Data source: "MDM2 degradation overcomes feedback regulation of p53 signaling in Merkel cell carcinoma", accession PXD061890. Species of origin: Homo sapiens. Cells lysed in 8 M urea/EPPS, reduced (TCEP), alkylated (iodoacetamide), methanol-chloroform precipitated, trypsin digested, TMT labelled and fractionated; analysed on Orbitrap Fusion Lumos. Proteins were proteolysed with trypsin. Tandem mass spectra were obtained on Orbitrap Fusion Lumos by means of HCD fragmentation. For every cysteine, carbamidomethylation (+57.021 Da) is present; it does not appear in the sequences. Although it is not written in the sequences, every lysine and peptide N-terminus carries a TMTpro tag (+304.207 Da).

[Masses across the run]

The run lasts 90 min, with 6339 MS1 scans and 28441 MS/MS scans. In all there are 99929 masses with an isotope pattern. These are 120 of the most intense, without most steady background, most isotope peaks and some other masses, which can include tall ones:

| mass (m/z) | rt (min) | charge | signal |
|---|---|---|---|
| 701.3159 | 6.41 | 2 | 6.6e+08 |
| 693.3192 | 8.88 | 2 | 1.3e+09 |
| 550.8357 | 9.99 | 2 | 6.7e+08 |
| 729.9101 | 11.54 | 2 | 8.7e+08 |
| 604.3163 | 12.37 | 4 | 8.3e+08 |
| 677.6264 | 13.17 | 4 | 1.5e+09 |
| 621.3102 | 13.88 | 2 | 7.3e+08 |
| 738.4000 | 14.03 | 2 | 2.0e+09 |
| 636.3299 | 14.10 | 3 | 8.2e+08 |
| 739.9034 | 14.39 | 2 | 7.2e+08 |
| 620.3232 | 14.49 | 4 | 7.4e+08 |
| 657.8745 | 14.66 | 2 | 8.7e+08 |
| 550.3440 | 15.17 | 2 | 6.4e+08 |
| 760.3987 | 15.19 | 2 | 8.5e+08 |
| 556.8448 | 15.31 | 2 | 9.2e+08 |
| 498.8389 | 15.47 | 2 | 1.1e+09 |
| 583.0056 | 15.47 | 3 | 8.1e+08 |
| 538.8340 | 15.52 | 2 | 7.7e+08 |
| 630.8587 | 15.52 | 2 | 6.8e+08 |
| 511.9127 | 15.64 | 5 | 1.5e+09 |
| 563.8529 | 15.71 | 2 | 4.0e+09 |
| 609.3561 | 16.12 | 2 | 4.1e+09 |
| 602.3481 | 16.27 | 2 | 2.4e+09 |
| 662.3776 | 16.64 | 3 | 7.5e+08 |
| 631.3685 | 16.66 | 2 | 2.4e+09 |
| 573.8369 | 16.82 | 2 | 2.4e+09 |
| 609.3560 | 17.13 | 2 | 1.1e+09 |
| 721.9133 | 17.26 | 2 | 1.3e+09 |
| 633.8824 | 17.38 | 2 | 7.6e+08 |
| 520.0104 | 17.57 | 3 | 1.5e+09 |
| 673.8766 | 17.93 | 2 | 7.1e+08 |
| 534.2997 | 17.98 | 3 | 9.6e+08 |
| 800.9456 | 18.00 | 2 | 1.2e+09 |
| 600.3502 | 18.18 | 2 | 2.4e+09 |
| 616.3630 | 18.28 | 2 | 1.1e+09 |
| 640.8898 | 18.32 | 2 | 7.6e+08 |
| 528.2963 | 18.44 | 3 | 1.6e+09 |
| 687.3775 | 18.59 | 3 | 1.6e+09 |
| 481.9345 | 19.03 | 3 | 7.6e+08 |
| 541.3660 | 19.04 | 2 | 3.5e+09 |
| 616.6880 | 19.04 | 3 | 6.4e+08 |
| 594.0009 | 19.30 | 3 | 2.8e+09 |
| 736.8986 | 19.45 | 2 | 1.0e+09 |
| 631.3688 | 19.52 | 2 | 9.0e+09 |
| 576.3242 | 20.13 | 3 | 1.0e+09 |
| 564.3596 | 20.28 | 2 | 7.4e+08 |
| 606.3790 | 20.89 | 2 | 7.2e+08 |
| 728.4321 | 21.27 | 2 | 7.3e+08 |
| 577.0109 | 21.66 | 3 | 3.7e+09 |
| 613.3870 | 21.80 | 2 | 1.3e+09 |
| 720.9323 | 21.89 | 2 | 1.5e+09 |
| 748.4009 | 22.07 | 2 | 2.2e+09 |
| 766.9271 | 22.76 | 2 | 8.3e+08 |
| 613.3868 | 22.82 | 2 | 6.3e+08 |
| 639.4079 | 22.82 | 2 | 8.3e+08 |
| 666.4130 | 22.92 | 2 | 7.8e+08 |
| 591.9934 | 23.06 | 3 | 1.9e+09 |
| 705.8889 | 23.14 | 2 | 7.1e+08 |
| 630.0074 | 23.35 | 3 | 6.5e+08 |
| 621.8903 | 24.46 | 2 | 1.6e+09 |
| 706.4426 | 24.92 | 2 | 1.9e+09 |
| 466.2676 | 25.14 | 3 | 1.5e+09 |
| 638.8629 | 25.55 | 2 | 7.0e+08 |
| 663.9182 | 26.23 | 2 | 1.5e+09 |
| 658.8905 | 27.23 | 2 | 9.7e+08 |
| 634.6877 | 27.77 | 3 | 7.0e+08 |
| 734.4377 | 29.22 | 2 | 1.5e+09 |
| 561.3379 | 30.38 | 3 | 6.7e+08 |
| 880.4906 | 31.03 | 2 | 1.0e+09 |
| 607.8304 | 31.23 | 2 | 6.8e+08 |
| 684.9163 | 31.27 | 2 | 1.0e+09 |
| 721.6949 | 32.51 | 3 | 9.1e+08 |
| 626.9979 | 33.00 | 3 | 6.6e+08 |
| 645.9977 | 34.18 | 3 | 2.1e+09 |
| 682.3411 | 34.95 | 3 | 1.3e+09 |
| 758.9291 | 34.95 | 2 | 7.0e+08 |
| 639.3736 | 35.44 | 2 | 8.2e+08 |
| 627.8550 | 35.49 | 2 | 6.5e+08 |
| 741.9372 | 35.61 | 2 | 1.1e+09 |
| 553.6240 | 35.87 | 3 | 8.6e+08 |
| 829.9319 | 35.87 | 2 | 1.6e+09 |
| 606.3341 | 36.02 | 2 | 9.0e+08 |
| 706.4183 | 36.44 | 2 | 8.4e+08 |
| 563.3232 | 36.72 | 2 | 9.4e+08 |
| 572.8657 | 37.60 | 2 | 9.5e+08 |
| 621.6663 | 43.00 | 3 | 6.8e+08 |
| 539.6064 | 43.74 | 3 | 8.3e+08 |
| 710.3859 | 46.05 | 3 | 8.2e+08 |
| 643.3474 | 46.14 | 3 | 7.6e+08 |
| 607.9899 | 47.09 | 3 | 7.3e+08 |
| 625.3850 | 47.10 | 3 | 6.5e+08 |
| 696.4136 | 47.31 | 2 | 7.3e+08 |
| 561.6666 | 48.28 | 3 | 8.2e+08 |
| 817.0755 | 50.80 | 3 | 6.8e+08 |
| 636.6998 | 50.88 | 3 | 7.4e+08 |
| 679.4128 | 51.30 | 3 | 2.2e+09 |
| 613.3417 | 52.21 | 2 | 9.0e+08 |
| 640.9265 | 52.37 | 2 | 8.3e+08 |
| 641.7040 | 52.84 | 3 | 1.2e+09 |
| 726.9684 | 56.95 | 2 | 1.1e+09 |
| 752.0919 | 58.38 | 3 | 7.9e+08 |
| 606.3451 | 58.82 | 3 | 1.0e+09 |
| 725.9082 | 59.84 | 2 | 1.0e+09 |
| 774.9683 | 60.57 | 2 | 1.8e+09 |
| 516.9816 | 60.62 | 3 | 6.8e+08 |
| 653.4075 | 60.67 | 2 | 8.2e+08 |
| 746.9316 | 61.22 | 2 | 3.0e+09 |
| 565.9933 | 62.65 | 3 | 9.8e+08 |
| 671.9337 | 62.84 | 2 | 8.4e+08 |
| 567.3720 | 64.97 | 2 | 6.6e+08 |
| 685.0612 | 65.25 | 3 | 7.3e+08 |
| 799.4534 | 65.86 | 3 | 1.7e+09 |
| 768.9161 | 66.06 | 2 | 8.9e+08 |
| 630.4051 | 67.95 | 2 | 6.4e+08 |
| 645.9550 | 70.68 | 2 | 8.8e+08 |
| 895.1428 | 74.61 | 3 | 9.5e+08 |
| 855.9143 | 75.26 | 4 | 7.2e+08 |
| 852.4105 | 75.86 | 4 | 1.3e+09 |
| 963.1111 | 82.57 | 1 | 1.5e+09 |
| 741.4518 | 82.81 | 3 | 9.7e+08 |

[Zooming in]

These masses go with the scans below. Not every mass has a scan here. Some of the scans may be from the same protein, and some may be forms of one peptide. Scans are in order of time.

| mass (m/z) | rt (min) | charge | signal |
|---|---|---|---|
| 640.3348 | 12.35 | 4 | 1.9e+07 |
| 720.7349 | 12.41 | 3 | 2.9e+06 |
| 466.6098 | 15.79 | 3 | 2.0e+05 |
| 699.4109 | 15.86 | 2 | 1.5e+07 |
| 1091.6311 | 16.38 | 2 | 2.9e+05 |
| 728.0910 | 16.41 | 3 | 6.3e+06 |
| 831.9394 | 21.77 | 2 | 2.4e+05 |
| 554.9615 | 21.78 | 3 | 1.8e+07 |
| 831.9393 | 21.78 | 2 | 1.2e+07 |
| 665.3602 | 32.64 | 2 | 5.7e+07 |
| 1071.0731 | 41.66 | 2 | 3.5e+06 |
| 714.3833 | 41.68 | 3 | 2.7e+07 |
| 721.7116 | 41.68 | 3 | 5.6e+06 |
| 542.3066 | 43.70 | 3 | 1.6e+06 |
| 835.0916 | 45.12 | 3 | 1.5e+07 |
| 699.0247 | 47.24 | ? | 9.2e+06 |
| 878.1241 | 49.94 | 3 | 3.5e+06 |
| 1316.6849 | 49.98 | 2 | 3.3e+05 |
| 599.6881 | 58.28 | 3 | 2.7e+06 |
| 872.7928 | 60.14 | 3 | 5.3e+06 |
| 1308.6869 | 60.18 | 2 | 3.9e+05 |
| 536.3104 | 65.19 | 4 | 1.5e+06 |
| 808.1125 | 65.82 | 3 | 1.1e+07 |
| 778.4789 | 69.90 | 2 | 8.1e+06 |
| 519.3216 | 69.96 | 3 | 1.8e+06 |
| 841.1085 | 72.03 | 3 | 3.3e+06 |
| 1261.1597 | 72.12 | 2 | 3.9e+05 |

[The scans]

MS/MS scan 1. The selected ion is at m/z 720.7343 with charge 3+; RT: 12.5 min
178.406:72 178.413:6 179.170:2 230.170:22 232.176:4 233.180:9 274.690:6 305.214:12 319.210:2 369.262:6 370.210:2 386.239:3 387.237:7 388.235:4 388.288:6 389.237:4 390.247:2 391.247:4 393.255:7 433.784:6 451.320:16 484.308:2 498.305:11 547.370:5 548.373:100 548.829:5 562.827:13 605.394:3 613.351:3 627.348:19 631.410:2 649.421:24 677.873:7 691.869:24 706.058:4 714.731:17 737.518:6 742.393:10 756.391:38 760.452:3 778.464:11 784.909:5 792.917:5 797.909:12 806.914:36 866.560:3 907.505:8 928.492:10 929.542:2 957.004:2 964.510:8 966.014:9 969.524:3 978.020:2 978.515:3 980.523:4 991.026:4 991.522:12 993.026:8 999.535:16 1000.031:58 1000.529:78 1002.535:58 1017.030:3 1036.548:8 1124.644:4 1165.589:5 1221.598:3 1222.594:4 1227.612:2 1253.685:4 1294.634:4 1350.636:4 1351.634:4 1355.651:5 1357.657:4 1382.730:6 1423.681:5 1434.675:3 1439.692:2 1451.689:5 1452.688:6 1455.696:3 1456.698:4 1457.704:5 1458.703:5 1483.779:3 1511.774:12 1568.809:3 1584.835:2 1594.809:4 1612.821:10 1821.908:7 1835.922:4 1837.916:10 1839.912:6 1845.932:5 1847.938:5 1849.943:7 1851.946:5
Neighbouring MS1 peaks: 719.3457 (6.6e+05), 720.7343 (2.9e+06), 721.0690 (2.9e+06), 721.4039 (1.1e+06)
Top candidate: KEEEEEETPK, very strong
From: DNA ligase 1 (LIG1, P18858)
Peak labels: [(451.320, "y1"), (548.373, "y2"), (274.690, "y2^2"), (649.421, "y3"), (778.464, "y4"), (907.505, "y5"), (1036.548, "y6"), (1165.589, "y7"), (1294.634, "y8"), (1423.681, "y9"), (737.518, "b1"), (369.262, "b1^2"), (866.560, "b2"), (433.784, "b2^2"), (498.305, "b3^2"), (1124.644, "b4"), (562.827, "b4^2"), (1253.685, "b5"), (627.348, "b5^2"), (1382.730, "b6"), (691.869, "b6^2"), (1511.774, "b7"), (756.391, "b7^2"), (1612.821, "b8"), (806.914, "b8^2"), (631.410, "y3-H2O"), (760.452, "y4-H2O"), (1594.809, "b8-H2O"), (797.909, "b8-H2O^2"), (1483.779, "a7"), (1584.835, "a8"), (714.731, "precursor-H2O^3"), (305.214, "whole tag")]

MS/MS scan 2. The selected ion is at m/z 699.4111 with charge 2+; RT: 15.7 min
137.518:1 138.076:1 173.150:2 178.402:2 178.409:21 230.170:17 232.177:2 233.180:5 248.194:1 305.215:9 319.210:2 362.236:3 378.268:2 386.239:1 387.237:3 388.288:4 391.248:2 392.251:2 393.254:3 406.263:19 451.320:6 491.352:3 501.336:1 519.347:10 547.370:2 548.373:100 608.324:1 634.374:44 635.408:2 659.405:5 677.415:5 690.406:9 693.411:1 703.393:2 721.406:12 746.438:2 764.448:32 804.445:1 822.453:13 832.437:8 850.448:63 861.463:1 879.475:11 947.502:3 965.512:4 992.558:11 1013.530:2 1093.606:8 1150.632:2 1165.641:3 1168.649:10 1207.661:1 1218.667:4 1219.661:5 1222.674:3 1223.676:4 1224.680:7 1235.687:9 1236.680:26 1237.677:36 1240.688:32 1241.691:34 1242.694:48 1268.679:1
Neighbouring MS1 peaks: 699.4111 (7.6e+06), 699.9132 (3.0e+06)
Top candidate: TLDSEPK, very strong
From: Glutamine synthetase (GLUL, P15104)
Peak labels: [(451.320, "y1"), (548.373, "y2"), (677.415, "y3"), (764.448, "y4"), (879.475, "y5"), (992.558, "y6"), (406.263, "b1"), (519.347, "b2"), (634.374, "b3"), (721.406, "b4"), (850.448, "b5"), (947.502, "b6"), (659.405, "y3-H2O"), (746.438, "y4-H2O"), (861.463, "y5-H2O"), (501.336, "b2-H2O"), (703.393, "b4-H2O"), (832.437, "b5-H2O"), (378.268, "a1"), (491.352, "a2"), (693.411, "a4"), (822.453, "a5"), (690.406, "precursor-H2O^2"), (305.215, "whole tag")]

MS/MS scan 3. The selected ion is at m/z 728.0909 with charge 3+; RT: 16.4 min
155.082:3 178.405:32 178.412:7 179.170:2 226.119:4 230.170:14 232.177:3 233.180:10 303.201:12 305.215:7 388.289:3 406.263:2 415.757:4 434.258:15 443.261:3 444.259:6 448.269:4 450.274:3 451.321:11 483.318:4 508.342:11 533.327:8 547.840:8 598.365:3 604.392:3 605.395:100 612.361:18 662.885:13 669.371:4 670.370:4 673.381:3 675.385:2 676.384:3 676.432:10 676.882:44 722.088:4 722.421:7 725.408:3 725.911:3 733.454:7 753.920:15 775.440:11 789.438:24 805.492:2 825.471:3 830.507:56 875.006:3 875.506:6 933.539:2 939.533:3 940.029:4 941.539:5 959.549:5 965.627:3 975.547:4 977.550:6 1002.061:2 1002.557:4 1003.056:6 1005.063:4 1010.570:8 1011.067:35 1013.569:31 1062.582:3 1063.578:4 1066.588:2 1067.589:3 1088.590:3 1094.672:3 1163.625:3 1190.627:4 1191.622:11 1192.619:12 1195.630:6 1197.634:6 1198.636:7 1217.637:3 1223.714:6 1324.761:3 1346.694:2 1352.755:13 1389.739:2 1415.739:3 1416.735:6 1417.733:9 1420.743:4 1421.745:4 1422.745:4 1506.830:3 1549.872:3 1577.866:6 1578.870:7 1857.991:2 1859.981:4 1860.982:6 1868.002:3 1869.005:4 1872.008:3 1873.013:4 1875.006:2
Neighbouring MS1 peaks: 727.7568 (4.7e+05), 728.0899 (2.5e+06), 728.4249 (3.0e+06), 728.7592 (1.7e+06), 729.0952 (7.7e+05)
Top candidate: EVKEEEPGAPGK, very strong
From: DNA ligase 1 (LIG1, P18858)
Peak labels: [(451.321, "y1"), (508.342, "y2"), (605.395, "y3"), (303.201, "y3^2"), (676.432, "y4"), (733.454, "y5"), (830.507, "y6"), (415.757, "y6^2"), (959.549, "y7"), (1088.590, "y8"), (1217.637, "y9"), (825.471, "y10^2"), (875.006, "y11^2"), (434.258, "b1"), (533.327, "b2"), (965.627, "b3"), (483.318, "b3^2"), (1094.672, "b4"), (547.840, "b4^2"), (1223.714, "b5"), (612.361, "b5^2"), (1352.755, "b6"), (676.882, "b6^2"), (725.408, "b7^2"), (1506.830, "b8"), (753.920, "b8^2"), (1577.866, "b9"), (789.438, "b9^2"), (941.539, "y7-H2O"), (406.263, "a1"), (1324.761, "a6"), (1549.872, "a9"), (722.088, "precursor-H2O^3"), (722.421, "precursor-NH3^3"), (155.082, "internal PG"), (226.119, "internal PGA"), (305.215, "whole tag"), (725.911, "b7^2 13C"), (875.506, "y11^2 13C"), (1578.870, "b9 13C")]

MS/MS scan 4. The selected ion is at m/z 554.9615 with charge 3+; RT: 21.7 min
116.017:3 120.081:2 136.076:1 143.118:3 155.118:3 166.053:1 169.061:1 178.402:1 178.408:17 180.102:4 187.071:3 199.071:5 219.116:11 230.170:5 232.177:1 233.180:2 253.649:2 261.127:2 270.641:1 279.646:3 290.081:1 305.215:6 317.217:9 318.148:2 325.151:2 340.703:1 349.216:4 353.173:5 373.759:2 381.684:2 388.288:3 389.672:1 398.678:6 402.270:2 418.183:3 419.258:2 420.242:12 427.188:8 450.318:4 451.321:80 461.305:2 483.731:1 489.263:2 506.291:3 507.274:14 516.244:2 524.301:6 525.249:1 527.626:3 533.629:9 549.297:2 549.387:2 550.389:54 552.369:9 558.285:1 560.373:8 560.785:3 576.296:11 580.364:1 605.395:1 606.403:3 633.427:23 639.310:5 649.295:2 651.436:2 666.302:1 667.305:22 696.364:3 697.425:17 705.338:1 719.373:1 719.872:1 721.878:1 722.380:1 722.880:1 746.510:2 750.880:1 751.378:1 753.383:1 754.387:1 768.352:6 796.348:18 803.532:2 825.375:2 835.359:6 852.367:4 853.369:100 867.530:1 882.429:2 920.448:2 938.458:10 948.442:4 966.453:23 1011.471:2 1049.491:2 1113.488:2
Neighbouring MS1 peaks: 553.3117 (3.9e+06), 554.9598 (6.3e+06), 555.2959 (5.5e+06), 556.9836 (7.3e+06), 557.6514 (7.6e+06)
Top candidate: DSCEGLM[Oxidation]VK, very strong
From: DNA ligase 1 (LIG1, P18858)
Peak labels: [(451.321, "y1"), (550.389, "y2"), (697.425, "y3"), (349.216, "y3^2"), (867.530, "y5"), (420.242, "b1"), (507.274, "b2"), (667.305, "b3"), (796.348, "b4"), (853.369, "b5"), (966.453, "b6"), (1113.488, "b7"), (633.427, "y3-CH4SO"), (317.217, "y3-CH4SO^2"), (340.703, "y3-NH3^2"), (746.510, "y4-CH4SO"), (803.532, "y5-CH4SO"), (489.263, "b2-H2O"), (649.295, "b3-H2O"), (835.359, "b5-H2O"), (948.442, "b6-H2O"), (1049.491, "b7-CH4SO"), (639.310, "a3"), (768.352, "a4"), (825.375, "a5"), (938.458, "a6"), (533.629, "precursor-CH4SO^3"), (169.061, "internal EG-H2O"), (187.071, "internal EG"), (261.127, "internal LM[Oxidation]"), (290.081, "internal CE"), (318.148, "internal GLM[Oxidation]"), (305.215, "whole tag")]

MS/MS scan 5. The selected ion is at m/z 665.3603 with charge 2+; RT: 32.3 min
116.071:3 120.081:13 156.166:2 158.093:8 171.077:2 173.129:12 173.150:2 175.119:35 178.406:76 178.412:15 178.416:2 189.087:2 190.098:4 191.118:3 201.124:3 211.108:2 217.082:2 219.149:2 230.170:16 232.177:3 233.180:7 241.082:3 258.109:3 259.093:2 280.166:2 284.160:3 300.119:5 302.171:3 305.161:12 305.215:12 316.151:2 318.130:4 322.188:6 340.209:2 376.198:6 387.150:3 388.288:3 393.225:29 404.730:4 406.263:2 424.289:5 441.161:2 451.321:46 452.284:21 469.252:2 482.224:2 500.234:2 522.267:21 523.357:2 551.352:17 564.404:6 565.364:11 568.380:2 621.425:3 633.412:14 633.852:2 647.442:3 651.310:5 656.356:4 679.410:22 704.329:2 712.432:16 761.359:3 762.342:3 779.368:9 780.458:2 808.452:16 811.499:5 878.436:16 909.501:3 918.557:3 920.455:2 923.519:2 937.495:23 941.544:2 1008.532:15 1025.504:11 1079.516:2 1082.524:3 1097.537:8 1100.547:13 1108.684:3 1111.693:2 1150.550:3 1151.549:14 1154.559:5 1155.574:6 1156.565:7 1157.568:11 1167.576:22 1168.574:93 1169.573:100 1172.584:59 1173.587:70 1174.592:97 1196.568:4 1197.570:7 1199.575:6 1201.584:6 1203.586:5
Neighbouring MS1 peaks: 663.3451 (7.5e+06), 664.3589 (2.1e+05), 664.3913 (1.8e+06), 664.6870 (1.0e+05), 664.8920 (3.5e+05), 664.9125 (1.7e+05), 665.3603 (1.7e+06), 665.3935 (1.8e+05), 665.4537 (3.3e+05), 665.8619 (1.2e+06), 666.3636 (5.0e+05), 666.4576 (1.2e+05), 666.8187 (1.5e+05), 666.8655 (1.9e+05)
Top candidate: FVQEEAFR, very strong
From: Centrosomal protein of 97 kDa (CEP97, Q8IW35)
Peak labels: [(175.119, "y1"), (322.188, "y2"), (393.225, "y3"), (522.267, "y4"), (651.310, "y5"), (779.368, "y6"), (878.436, "y7"), (452.284, "b1"), (551.352, "b2"), (679.410, "b3"), (808.452, "b4"), (937.495, "b5"), (1008.532, "b6"), (158.093, "y1-NH3"), (305.161, "y2-NH3"), (376.198, "y3-NH3"), (761.359, "y6-H2O"), (762.342, "y6-NH3"), (424.289, "a1"), (523.357, "a2"), (780.458, "a4"), (909.501, "a5"), (656.356, "precursor-H2O^2"), (387.150, "internal QEE"), (120.081, "F immonium"), (305.215, "whole tag")]

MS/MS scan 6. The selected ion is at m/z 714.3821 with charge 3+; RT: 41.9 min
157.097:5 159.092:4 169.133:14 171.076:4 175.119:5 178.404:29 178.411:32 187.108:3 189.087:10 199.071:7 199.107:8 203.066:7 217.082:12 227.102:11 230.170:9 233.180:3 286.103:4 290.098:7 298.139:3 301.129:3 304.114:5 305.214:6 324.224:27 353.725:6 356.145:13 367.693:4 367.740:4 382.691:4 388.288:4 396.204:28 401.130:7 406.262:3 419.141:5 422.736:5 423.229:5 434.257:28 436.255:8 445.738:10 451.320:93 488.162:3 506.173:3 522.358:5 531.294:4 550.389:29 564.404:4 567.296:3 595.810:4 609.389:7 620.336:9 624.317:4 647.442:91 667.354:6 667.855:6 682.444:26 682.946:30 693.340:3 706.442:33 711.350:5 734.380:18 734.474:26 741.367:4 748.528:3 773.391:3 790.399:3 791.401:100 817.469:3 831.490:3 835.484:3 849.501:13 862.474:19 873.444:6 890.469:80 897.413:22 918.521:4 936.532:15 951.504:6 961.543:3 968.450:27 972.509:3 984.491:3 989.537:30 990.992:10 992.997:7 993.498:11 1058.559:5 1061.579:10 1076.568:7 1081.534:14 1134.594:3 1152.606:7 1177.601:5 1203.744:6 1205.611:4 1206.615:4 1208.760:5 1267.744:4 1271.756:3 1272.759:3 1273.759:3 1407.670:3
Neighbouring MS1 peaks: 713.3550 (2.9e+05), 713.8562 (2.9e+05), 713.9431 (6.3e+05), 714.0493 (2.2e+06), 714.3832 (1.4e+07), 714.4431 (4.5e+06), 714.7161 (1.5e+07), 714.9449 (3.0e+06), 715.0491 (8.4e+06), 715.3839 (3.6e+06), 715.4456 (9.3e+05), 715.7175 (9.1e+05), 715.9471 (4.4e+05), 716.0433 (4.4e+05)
Top candidate: EWNGVVSESDSPVK, very strong
From: DNA ligase 1 (LIG1, P18858)
Peak labels: [(451.320, "y1"), (550.389, "y2"), (647.442, "y3"), (324.224, "y3^2"), (734.474, "y4"), (367.740, "y4^2"), (849.501, "y5"), (936.532, "y6"), (1152.606, "y8"), (434.257, "b1"), (620.336, "b2"), (734.380, "b3"), (791.401, "b4"), (890.469, "b5"), (989.537, "b6"), (1076.568, "b7"), (1205.611, "b8"), (1407.670, "b10"), (831.490, "y5-H2O"), (918.521, "y6-H2O"), (1134.594, "y8-H2O"), (773.391, "b4-H2O"), (873.444, "b5-NH3"), (972.509, "b6-NH3"), (1058.559, "b7-H2O"), (406.262, "a1"), (862.474, "a5"), (961.543, "a6"), (157.097, "internal GV"), (187.108, "internal VS"), (189.087, "internal SE-CO"), (199.071, "internal SE-H2O"), (203.066, "internal SD"), (217.082, "internal SE"), (286.103, "internal SES-H2O"), (290.098, "internal SDS"), (301.129, "internal WN"), (304.114, "internal SES"), (419.141, "internal SESD"), (159.092, "W immonium"), (305.214, "whole tag"), (1206.615, "b8 13C")]

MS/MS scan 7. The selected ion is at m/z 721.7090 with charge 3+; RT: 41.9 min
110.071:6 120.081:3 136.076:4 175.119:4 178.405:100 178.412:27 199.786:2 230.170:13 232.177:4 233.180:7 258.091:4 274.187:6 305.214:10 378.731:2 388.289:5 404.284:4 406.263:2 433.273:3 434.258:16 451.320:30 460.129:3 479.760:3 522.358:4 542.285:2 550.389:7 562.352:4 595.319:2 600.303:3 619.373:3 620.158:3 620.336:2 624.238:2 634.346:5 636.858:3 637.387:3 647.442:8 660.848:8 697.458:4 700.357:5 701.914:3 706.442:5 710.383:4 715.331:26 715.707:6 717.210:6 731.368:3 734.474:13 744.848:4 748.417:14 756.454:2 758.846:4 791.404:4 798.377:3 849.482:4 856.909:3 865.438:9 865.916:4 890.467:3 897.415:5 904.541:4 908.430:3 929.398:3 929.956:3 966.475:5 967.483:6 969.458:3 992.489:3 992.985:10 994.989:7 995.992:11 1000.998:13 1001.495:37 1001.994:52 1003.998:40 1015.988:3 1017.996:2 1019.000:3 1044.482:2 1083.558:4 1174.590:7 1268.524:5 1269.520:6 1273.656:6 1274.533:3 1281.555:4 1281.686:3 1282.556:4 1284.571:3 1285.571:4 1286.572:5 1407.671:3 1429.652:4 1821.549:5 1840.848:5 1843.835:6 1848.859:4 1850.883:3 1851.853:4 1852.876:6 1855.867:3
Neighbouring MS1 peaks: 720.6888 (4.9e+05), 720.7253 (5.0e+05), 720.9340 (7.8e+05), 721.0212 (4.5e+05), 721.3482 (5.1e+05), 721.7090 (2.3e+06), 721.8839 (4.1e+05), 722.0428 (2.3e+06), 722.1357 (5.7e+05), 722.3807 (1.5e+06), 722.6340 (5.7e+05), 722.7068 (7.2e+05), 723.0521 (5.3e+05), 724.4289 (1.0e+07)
Compared with scan 6, the neutral mass is about 21.98 Da heavier. The peaks in common include scan 6's b1, b2, b4, b5, y1, y2, y3 and y4. Shifted by that mass: that scan's b10 to 1429.652, y8 to 1174.590.
Top candidate: EWNGVVSESDSPVK plus a sodium ion in place of a proton (+21.982 Da), site not determined, strong
From: DNA ligase 1 (LIG1, P18858)
Peak labels: [(451.320, "y1"), (550.389, "y2"), (647.442, "y3"), (734.474, "y4"), (479.760, "y6^2"), (1174.590, "y8"), (1273.656, "y9"), (865.438, "y13^2"), (434.258, "b1"), (620.336, "b2"), (791.404, "b4"), (890.467, "b5"), (1429.652, "b10"), (406.263, "a1"), (715.707, "precursor-H2O^3"), (305.214, "whole tag")]

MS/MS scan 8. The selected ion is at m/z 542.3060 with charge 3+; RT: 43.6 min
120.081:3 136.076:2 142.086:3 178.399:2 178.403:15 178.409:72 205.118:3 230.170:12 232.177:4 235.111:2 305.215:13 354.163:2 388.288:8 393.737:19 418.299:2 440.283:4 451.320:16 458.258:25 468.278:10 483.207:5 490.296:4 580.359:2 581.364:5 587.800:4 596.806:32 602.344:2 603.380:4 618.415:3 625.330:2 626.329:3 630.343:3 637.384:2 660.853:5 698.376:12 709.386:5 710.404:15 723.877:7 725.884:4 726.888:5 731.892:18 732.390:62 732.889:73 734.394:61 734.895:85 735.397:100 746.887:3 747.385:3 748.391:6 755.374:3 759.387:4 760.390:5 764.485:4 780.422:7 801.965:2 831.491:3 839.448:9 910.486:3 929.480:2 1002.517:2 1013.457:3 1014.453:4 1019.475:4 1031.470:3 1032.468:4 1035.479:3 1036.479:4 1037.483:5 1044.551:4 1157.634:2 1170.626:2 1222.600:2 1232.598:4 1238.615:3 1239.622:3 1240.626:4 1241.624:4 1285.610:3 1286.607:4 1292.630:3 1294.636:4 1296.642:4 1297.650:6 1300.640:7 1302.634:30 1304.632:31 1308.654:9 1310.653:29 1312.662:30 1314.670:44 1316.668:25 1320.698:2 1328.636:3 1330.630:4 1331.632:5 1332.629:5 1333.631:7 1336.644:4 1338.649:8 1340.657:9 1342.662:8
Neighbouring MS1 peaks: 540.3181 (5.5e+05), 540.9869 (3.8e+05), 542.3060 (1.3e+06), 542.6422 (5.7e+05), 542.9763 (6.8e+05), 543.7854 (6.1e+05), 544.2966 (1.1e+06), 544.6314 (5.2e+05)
Top candidate: YIEEAIEK plus a sodium ion in place of a proton (+21.982 Da), site not determined, weak
From: Glutamine synthetase (GLUL, P15104), if the peptide is right
Peak labels: [(451.320, "y1"), (602.344, "y2"), (393.737, "y4^2"), (458.258, "y5^2"), (1044.551, "y6"), (1157.634, "y7"), (468.278, "b1"), (581.364, "b2"), (710.404, "b3"), (839.448, "b4"), (910.486, "b5"), (440.283, "a1"), (136.076, "Y immonium"), (305.215, "whole tag")]

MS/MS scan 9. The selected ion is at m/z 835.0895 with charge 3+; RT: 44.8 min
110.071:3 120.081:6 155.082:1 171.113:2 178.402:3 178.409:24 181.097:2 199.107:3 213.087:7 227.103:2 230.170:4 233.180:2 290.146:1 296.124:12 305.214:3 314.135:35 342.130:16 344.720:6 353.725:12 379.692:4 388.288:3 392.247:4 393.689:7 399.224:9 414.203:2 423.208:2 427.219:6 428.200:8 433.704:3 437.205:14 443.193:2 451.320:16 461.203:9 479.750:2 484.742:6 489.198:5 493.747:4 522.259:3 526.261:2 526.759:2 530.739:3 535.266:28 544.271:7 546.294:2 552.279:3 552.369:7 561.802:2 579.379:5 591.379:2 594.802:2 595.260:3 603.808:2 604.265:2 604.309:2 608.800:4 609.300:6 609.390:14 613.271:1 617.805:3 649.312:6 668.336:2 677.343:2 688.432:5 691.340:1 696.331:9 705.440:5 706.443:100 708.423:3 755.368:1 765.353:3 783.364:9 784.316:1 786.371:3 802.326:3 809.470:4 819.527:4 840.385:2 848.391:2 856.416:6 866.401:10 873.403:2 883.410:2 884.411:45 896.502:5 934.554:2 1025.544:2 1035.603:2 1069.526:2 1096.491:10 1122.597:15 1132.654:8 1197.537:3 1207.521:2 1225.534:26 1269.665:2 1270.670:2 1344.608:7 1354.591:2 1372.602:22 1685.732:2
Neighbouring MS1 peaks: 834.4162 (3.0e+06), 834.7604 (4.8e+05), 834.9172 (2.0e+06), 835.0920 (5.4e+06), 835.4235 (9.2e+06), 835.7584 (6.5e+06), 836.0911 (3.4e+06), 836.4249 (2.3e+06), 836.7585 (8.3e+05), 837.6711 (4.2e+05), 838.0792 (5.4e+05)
Top candidate: DDNHSLTFFPESTEQK, very strong
From: Centrosomal protein of 97 kDa (CEP97, Q8IW35)
Peak labels: [(451.320, "y1"), (579.379, "y2"), (708.423, "y3"), (809.470, "y4"), (896.502, "y5"), (1025.544, "y6"), (1122.597, "y7"), (561.802, "y7^2"), (1269.665, "y8"), (535.266, "b2"), (649.312, "b3"), (786.371, "b4"), (393.689, "b4^2"), (873.403, "b5"), (437.205, "b5^2"), (493.747, "b6^2"), (544.271, "b7^2"), (617.805, "b8^2"), (691.340, "b9^2"), (428.200, "b5-H2O^2"), (484.742, "b6-H2O^2"), (1069.526, "b7-H2O"), (608.800, "b8-H2O^2"), (392.247, "a1"), (296.124, "internal PES-H2O"), (314.135, "internal PES"), (461.203, "internal FPES"), (110.071, "H immonium"), (120.081, "F immonium"), (305.214, "whole tag"), (609.300, "b8-H2O^2 13C"), (1270.670, "y8 13C")]

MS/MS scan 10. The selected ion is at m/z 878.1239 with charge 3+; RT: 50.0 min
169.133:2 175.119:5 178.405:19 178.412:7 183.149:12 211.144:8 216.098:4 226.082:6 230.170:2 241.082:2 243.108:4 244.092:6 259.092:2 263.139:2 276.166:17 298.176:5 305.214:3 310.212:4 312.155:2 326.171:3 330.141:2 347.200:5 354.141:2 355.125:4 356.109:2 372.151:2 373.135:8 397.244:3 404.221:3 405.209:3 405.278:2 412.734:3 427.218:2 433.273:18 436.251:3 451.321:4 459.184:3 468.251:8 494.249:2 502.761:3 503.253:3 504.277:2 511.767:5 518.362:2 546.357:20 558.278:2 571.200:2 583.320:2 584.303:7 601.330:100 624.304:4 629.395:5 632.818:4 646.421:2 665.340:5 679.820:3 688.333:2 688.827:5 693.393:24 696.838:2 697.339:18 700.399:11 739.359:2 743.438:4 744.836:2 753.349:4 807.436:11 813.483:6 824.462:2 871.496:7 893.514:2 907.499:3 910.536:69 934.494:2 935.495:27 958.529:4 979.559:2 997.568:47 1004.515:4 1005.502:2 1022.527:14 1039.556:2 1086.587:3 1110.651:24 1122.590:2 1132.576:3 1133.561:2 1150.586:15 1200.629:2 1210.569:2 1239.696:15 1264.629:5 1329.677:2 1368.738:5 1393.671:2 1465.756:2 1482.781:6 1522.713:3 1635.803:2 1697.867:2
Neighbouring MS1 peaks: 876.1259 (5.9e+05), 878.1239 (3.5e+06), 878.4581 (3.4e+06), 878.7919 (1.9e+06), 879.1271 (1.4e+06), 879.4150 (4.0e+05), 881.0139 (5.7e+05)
Top candidate: QLM[Oxidation]NQSQNEELSPLVPVETR, very strong
From: Centrosomal protein of 97 kDa (CEP97, Q8IW35)
Peak labels: [(175.119, "y1"), (276.166, "y2"), (405.209, "y3"), (504.277, "y4"), (601.330, "y5"), (700.399, "y6"), (813.483, "y7"), (910.536, "y8"), (997.568, "y9"), (1110.651, "y10"), (1239.696, "y11"), (1368.738, "y12"), (1482.781, "y13"), (1697.867, "y15"), (433.273, "b1"), (546.357, "b2"), (693.393, "b3"), (807.436, "b4"), (935.495, "b5"), (1022.527, "b6"), (1150.586, "b7"), (1264.629, "b8"), (1393.671, "b9"), (1522.713, "b10"), (1635.803, "b11"), (583.320, "y5-H2O"), (584.303, "y5-NH3"), (893.514, "y8-NH3"), (979.559, "y9-H2O"), (1465.756, "y13-NH3"), (629.395, "b3-CH4SO"), (743.438, "b4-CH4SO"), (871.496, "b5-CH4SO"), (958.529, "b6-CH4SO"), (1004.515, "b6-H2O"), (1005.502, "b6-NH3"), (1086.587, "b7-CH4SO"), (1132.576, "b7-H2O"), (1133.561, "b7-NH3"), (1200.629, "b8-CH4SO"), (1329.677, "b9-CH4SO"), (405.278, "a1"), (518.362, "a2"), (907.499, "a5"), (1122.590, "a7"), (183.149, "internal PL-CO"), (211.144, "internal PL"), (216.098, "internal QS"), (226.082, "internal NE-H2O"), (241.082, "internal EE-H2O"), (243.108, "internal NQ"), (244.092, "internal NE"), (259.092, "internal EE"), (298.176, "internal LSP"), (310.212, "internal PLV"), (326.171, "internal PVE"), (330.141, "internal NQS"), (354.141, "internal QNE-H2O"), (355.125, "internal NEE-H2O"), (372.151, "internal QNE"), (373.135, "internal NEE"), (397.244, "internal SPLV"), (427.218, "internal ELSP"), (459.184, "internal SQNE"), (305.214, "whole tag")]

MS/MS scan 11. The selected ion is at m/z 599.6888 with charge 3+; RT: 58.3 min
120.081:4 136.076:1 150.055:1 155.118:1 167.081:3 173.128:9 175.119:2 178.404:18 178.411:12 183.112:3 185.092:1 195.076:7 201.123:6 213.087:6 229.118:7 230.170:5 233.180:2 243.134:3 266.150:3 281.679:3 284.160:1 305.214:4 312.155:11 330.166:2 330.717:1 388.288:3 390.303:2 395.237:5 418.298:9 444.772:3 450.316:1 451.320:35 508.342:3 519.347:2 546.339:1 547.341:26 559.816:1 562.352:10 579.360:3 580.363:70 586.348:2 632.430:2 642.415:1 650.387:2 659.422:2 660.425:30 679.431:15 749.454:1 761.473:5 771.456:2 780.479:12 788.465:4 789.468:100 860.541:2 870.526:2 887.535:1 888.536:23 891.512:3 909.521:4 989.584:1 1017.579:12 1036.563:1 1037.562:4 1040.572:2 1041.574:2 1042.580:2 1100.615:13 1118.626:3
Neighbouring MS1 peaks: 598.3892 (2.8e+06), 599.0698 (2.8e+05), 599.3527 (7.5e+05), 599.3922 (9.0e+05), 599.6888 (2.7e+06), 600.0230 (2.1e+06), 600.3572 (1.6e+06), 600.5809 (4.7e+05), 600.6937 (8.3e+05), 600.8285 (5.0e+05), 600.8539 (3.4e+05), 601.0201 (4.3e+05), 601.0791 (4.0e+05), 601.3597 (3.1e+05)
Top candidate: LELEVETVEK, very strong
From: Protein HIRA (HIRA, P54198)
Peak labels: [(451.320, "y1"), (580.363, "y2"), (679.431, "y3"), (780.479, "y4"), (909.521, "y5"), (418.298, "b1"), (547.341, "b2"), (660.425, "b3"), (789.468, "b4"), (888.536, "b5"), (1017.579, "b6"), (1118.626, "b7"), (562.352, "y2-H2O"), (281.679, "y2-H2O^2"), (891.512, "y5-H2O"), (642.415, "b3-H2O"), (771.456, "b4-H2O"), (870.526, "b5-H2O"), (1100.615, "b7-H2O"), (390.303, "a1"), (519.347, "a2"), (632.430, "a3"), (761.473, "a4"), (860.541, "a5"), (989.584, "a6"), (173.128, "internal TV-CO"), (183.112, "internal TV-H2O"), (201.123, "internal TV"), (229.118, "internal EV"), (243.134, "internal EL"), (312.155, "internal VET-H2O"), (330.166, "internal VET"), (305.214, "whole tag")]

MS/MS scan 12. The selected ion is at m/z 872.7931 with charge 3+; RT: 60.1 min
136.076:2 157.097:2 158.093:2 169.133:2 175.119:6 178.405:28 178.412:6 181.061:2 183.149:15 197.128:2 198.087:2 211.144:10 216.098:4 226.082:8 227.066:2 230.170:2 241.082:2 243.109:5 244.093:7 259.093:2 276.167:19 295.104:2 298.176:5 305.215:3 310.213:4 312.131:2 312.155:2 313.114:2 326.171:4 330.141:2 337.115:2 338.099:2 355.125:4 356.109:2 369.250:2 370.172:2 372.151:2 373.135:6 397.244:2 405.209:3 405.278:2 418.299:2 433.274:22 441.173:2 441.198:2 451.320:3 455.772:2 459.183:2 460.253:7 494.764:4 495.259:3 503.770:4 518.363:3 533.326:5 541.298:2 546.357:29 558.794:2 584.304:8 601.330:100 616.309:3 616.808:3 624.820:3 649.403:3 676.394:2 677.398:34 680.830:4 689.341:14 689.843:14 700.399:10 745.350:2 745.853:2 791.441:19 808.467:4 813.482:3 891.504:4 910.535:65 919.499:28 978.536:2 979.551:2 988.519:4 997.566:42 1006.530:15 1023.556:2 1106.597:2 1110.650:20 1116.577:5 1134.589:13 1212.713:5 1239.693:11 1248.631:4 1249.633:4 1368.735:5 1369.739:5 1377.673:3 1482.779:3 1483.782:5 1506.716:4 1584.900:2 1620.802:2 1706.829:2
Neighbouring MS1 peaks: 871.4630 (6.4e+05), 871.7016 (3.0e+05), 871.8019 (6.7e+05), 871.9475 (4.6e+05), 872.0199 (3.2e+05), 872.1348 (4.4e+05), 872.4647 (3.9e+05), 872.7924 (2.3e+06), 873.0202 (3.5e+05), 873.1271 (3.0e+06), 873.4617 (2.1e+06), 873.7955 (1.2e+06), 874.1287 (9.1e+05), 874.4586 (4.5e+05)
Against scan 10, the neutral mass is about 15.99 Da lighter. Shared peaks include that scan's y6, y7, y8, y9, y10, y11, y12 and y13. Moved by the same mass: that scan's b3 to 677.398, b4 to 791.441, b5 to 919.499, b6 to 1006.530, b7 to 1134.589.
Top candidate: QLMNQSQNEELSPLVPVETR, very strong
From: Centrosomal protein of 97 kDa (CEP97, Q8IW35)
Peak labels: [(175.119, "y1"), (276.167, "y2"), (405.209, "y3"), (601.330, "y5"), (700.399, "y6"), (813.482, "y7"), (910.535, "y8"), (455.772, "y8^2"), (997.566, "y9"), (1110.650, "y10"), (1239.693, "y11"), (1368.735, "y12"), (1482.779, "y13"), (433.274, "b1"), (546.357, "b2"), (677.398, "b3"), (791.441, "b4"), (919.499, "b5"), (1006.530, "b6"), (1134.589, "b7"), (1248.631, "b8"), (1377.673, "b9"), (1506.716, "b10"), (1706.829, "b12"), (158.093, "y1-NH3"), (584.304, "y5-NH3"), (979.551, "y9-H2O"), (988.519, "b6-H2O"), (1116.577, "b7-H2O"), (405.278, "a1"), (518.363, "a2"), (649.403, "a3"), (891.504, "a5"), (978.536, "a6"), (1106.597, "a7"), (169.133, "internal VP-CO"), (183.149, "internal PL-CO"), (197.128, "internal VP"), (198.087, "internal QS-H2O"), (211.144, "internal PL"), (216.098, "internal QS"), (226.082, "internal NE-H2O"), (241.082, "internal EE-H2O"), (243.109, "internal NQ"), (244.093, "internal NE"), (259.093, "internal EE"), (298.176, "internal LSP"), (310.213, "internal PLV"), (312.131, "internal NQS-H2O"), (326.171, "internal PVE"), (330.141, "internal NQS"), (355.125, "internal NEE-H2O"), (372.151, "internal QNE"), (373.135, "internal NEE"), (397.244, "internal SPLV"), (459.183, "internal SQNE"), (305.215, "whole tag"), (1249.633, "b8 13C"), (1369.739, "y12 13C"), (1483.782, "y13 13C")]

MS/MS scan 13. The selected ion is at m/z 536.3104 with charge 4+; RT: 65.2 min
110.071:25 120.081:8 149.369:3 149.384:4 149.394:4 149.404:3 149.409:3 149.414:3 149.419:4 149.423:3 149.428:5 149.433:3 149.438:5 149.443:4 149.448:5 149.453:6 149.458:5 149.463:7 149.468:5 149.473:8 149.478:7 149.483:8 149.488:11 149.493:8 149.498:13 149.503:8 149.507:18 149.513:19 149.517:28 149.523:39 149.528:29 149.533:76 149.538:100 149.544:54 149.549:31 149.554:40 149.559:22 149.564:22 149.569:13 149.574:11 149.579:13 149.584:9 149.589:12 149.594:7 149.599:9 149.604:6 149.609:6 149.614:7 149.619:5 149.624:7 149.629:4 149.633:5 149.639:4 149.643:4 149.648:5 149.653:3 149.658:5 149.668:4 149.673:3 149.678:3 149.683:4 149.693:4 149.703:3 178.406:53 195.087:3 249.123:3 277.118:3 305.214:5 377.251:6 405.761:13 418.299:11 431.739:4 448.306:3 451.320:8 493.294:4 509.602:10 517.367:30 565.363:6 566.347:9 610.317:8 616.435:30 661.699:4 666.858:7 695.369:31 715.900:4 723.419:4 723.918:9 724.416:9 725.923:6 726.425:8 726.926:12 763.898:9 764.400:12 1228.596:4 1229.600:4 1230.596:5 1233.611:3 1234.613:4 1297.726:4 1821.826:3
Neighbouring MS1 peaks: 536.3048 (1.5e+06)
Top candidate: LVVHGLLEDQFGGK and a sodium ion in place of a proton (+21.982 Da), position not fixed by the fragments, strong
From: Probable E3 ubiquitin-protein ligase HERC1 (HERC1, Q15751)
Peak labels: [(451.320, "y1"), (565.363, "y3"), (610.317, "y8^2"), (666.858, "y9^2"), (695.369, "y10^2"), (763.898, "y11^2"), (509.602, "y11^3"), (418.299, "b1"), (517.367, "b2"), (616.435, "b3"), (377.251, "b4^2"), (405.761, "b5^2"), (715.900, "b10^2"), (110.071, "H immonium"), (120.081, "F immonium"), (305.214, "whole tag"), (764.400, "y11^2 13C")]

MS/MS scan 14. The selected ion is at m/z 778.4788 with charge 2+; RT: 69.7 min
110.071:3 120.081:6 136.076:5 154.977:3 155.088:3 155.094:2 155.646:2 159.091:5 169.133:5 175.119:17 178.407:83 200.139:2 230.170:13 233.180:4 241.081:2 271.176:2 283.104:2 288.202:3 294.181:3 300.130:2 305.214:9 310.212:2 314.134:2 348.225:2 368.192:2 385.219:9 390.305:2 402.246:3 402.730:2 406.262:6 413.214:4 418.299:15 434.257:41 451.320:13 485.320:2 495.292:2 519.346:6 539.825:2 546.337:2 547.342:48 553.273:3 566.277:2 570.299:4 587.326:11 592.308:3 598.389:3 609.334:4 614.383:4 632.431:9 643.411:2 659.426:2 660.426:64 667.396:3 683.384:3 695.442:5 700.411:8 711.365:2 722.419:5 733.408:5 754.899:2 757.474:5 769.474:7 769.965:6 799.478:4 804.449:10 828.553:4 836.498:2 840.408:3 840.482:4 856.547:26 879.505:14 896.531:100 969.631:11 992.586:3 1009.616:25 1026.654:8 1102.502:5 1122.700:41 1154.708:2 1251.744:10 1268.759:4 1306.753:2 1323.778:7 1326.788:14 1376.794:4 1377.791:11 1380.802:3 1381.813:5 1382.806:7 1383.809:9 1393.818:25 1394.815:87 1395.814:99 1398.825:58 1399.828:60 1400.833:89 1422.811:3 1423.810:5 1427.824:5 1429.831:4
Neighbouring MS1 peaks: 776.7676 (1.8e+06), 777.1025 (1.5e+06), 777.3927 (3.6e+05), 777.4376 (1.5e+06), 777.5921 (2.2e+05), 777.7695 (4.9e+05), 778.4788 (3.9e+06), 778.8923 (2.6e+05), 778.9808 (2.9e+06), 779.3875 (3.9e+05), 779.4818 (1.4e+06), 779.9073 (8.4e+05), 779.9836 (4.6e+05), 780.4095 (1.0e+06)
Top candidate: ELLPVIGQNLR, very strong
From: Protein HIRA (HIRA, P54198)
Peak labels: [(175.119, "y1"), (288.202, "y2"), (402.246, "y3"), (587.326, "y5"), (700.411, "y6"), (799.478, "y7"), (896.531, "y8"), (1009.616, "y9"), (1122.700, "y10"), (434.257, "b1"), (547.342, "b2"), (660.426, "b3"), (757.474, "b4"), (856.547, "b5"), (969.631, "b6"), (1026.654, "b7"), (1154.708, "b8"), (1268.759, "b9"), (271.176, "y2-NH3"), (385.219, "y3-NH3"), (570.299, "y5-NH3"), (683.384, "y6-NH3"), (879.505, "y8-NH3"), (992.586, "y9-NH3"), (406.262, "a1"), (519.346, "a2"), (632.431, "a3"), (828.553, "a5"), (769.474, "precursor-H2O^2"), (769.965, "precursor-NH3^2"), (300.130, "internal GQN"), (310.212, "internal LPV"), (413.214, "internal IGQN"), (495.292, "internal PVIGQ"), (609.334, "internal PVIGQN"), (305.214, "whole tag")]

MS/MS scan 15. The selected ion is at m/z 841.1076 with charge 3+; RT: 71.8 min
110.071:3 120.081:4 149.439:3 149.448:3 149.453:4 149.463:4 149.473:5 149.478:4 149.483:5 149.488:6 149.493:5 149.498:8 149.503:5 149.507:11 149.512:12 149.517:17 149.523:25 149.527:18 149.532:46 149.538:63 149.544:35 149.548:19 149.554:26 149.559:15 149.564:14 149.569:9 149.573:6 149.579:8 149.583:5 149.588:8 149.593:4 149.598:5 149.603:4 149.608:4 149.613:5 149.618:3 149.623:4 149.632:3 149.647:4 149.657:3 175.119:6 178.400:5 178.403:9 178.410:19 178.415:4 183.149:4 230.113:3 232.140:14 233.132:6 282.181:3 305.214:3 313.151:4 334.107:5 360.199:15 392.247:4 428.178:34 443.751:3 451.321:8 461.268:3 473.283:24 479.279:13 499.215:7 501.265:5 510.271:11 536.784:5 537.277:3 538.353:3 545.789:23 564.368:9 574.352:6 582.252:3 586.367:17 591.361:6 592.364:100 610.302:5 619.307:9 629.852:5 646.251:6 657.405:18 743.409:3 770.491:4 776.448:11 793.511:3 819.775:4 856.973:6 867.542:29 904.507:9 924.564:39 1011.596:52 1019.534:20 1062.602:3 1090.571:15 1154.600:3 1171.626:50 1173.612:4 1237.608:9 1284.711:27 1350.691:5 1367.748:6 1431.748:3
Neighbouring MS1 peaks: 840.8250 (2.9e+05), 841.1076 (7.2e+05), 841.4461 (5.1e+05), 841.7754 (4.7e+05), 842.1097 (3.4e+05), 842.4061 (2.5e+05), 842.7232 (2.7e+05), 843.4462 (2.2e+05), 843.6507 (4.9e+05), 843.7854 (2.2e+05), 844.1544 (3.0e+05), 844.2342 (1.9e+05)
Top candidate: SSLPSQDAM[Oxidation]LCSGPLAIIQGR, very strong
From: Protein HIRA (HIRA, P54198)
Peak labels: [(175.119, "y1"), (232.140, "y2"), (360.199, "y3"), (473.283, "y4"), (586.367, "y5"), (657.405, "y6"), (770.491, "y7"), (867.542, "y8"), (924.564, "y9"), (1011.596, "y10"), (1171.626, "y11"), (1284.711, "y12"), (1431.748, "y13"), (392.247, "b1"), (479.279, "b2"), (592.364, "b3"), (776.448, "b5"), (904.507, "b6"), (1019.534, "b7"), (1090.571, "b8"), (1237.608, "b9"), (1350.691, "b10"), (1154.600, "y11-NH3"), (1367.748, "y13-CH4SO"), (461.268, "b2-H2O"), (574.352, "b3-H2O"), (1173.612, "b9-CH4SO"), (564.368, "a3"), (819.775, "precursor-CH4SO^3"), (282.181, "internal PLA"), (313.151, "internal PSQ"), (334.107, "internal DAM[Oxidation]"), (428.178, "internal PSQD"), (499.215, "internal PSQDA"), (646.251, "internal PSQDAM[Oxidation]"), (305.214, "whole tag")]

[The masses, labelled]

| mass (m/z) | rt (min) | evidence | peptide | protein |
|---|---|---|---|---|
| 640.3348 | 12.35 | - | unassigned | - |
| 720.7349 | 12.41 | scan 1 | KEEEEEETPK | LIG1 |
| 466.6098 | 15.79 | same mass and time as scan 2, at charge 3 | TLDSEPK | GLUL |
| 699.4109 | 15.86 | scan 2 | TLDSEPK | GLUL |
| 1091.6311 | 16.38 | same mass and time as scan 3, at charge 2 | EVKEEEPGAPGK | LIG1 |
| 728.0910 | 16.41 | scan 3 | EVKEEEPGAPGK | LIG1 |
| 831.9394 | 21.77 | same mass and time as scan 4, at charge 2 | DSCEGLM[Oxidation]VK | LIG1 |
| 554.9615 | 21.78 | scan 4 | DSCEGLM[Oxidation]VK | LIG1 |
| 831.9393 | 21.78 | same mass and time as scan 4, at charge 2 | DSCEGLM[Oxidation]VK | LIG1 |
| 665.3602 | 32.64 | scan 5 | FVQEEAFR | CEP97 |
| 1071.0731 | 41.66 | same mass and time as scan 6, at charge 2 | EWNGVVSESDSPVK | LIG1 |
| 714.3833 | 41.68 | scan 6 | EWNGVVSESDSPVK | LIG1 |
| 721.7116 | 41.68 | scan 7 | EWNGVVSESDSPVK, carrying a sodium ion in place of a proton (+21.982 Da) at an undetermined site | LIG1 |
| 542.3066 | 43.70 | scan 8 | YIEEAIEK plus a sodium ion in place of a proton (+21.982 Da), site not determined (only a guess) | GLUL, if the peptide is right |
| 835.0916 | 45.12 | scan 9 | DDNHSLTFFPESTEQK | CEP97 |
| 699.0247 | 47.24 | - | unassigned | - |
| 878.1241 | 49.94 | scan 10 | QLM[Oxidation]NQSQNEELSPLVPVETR | CEP97 |
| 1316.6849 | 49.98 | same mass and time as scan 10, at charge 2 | QLM[Oxidation]NQSQNEELSPLVPVETR | CEP97 |
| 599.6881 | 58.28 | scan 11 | LELEVETVEK | HIRA |
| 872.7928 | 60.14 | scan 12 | QLMNQSQNEELSPLVPVETR | CEP97 |
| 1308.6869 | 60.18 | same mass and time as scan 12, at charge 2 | QLMNQSQNEELSPLVPVETR | CEP97 |
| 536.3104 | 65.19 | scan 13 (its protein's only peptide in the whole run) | LVVHGLLEDQFGGK plus a sodium ion in place of a proton (+21.982 Da), site not determined | HERC1 (rests on one peptide) |
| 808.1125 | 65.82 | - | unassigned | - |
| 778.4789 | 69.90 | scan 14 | ELLPVIGQNLR | HIRA |
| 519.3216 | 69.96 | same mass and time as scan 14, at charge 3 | ELLPVIGQNLR | HIRA |
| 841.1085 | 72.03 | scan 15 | SSLPSQDAM[Oxidation]LCSGPLAIIQGR | HIRA |
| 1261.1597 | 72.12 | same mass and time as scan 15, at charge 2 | SSLPSQDAM[Oxidation]LCSGPLAIIQGR | HIRA |

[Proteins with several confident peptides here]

- Scans 1, 3, 4, 6 and 7: 4 peptides of DNA ligase 1 (LIG1, P18858). These scans cover residues 41-54, 152-161, 242-253 and 717-725 of its 919 residues.
- Scans 5, 9, 10 and 12: 3 peptides of Centrosomal protein of 97 kDa (CEP97, Q8IW35). These scans cover residues 303-322, 496-511 and 619-626 of its 865 residues.
- Scans 11, 14 and 15: 3 peptides of Protein HIRA (HIRA, P54198). These scans cover residues 631-640, 872-892 and 989-999 of its 1017 residues.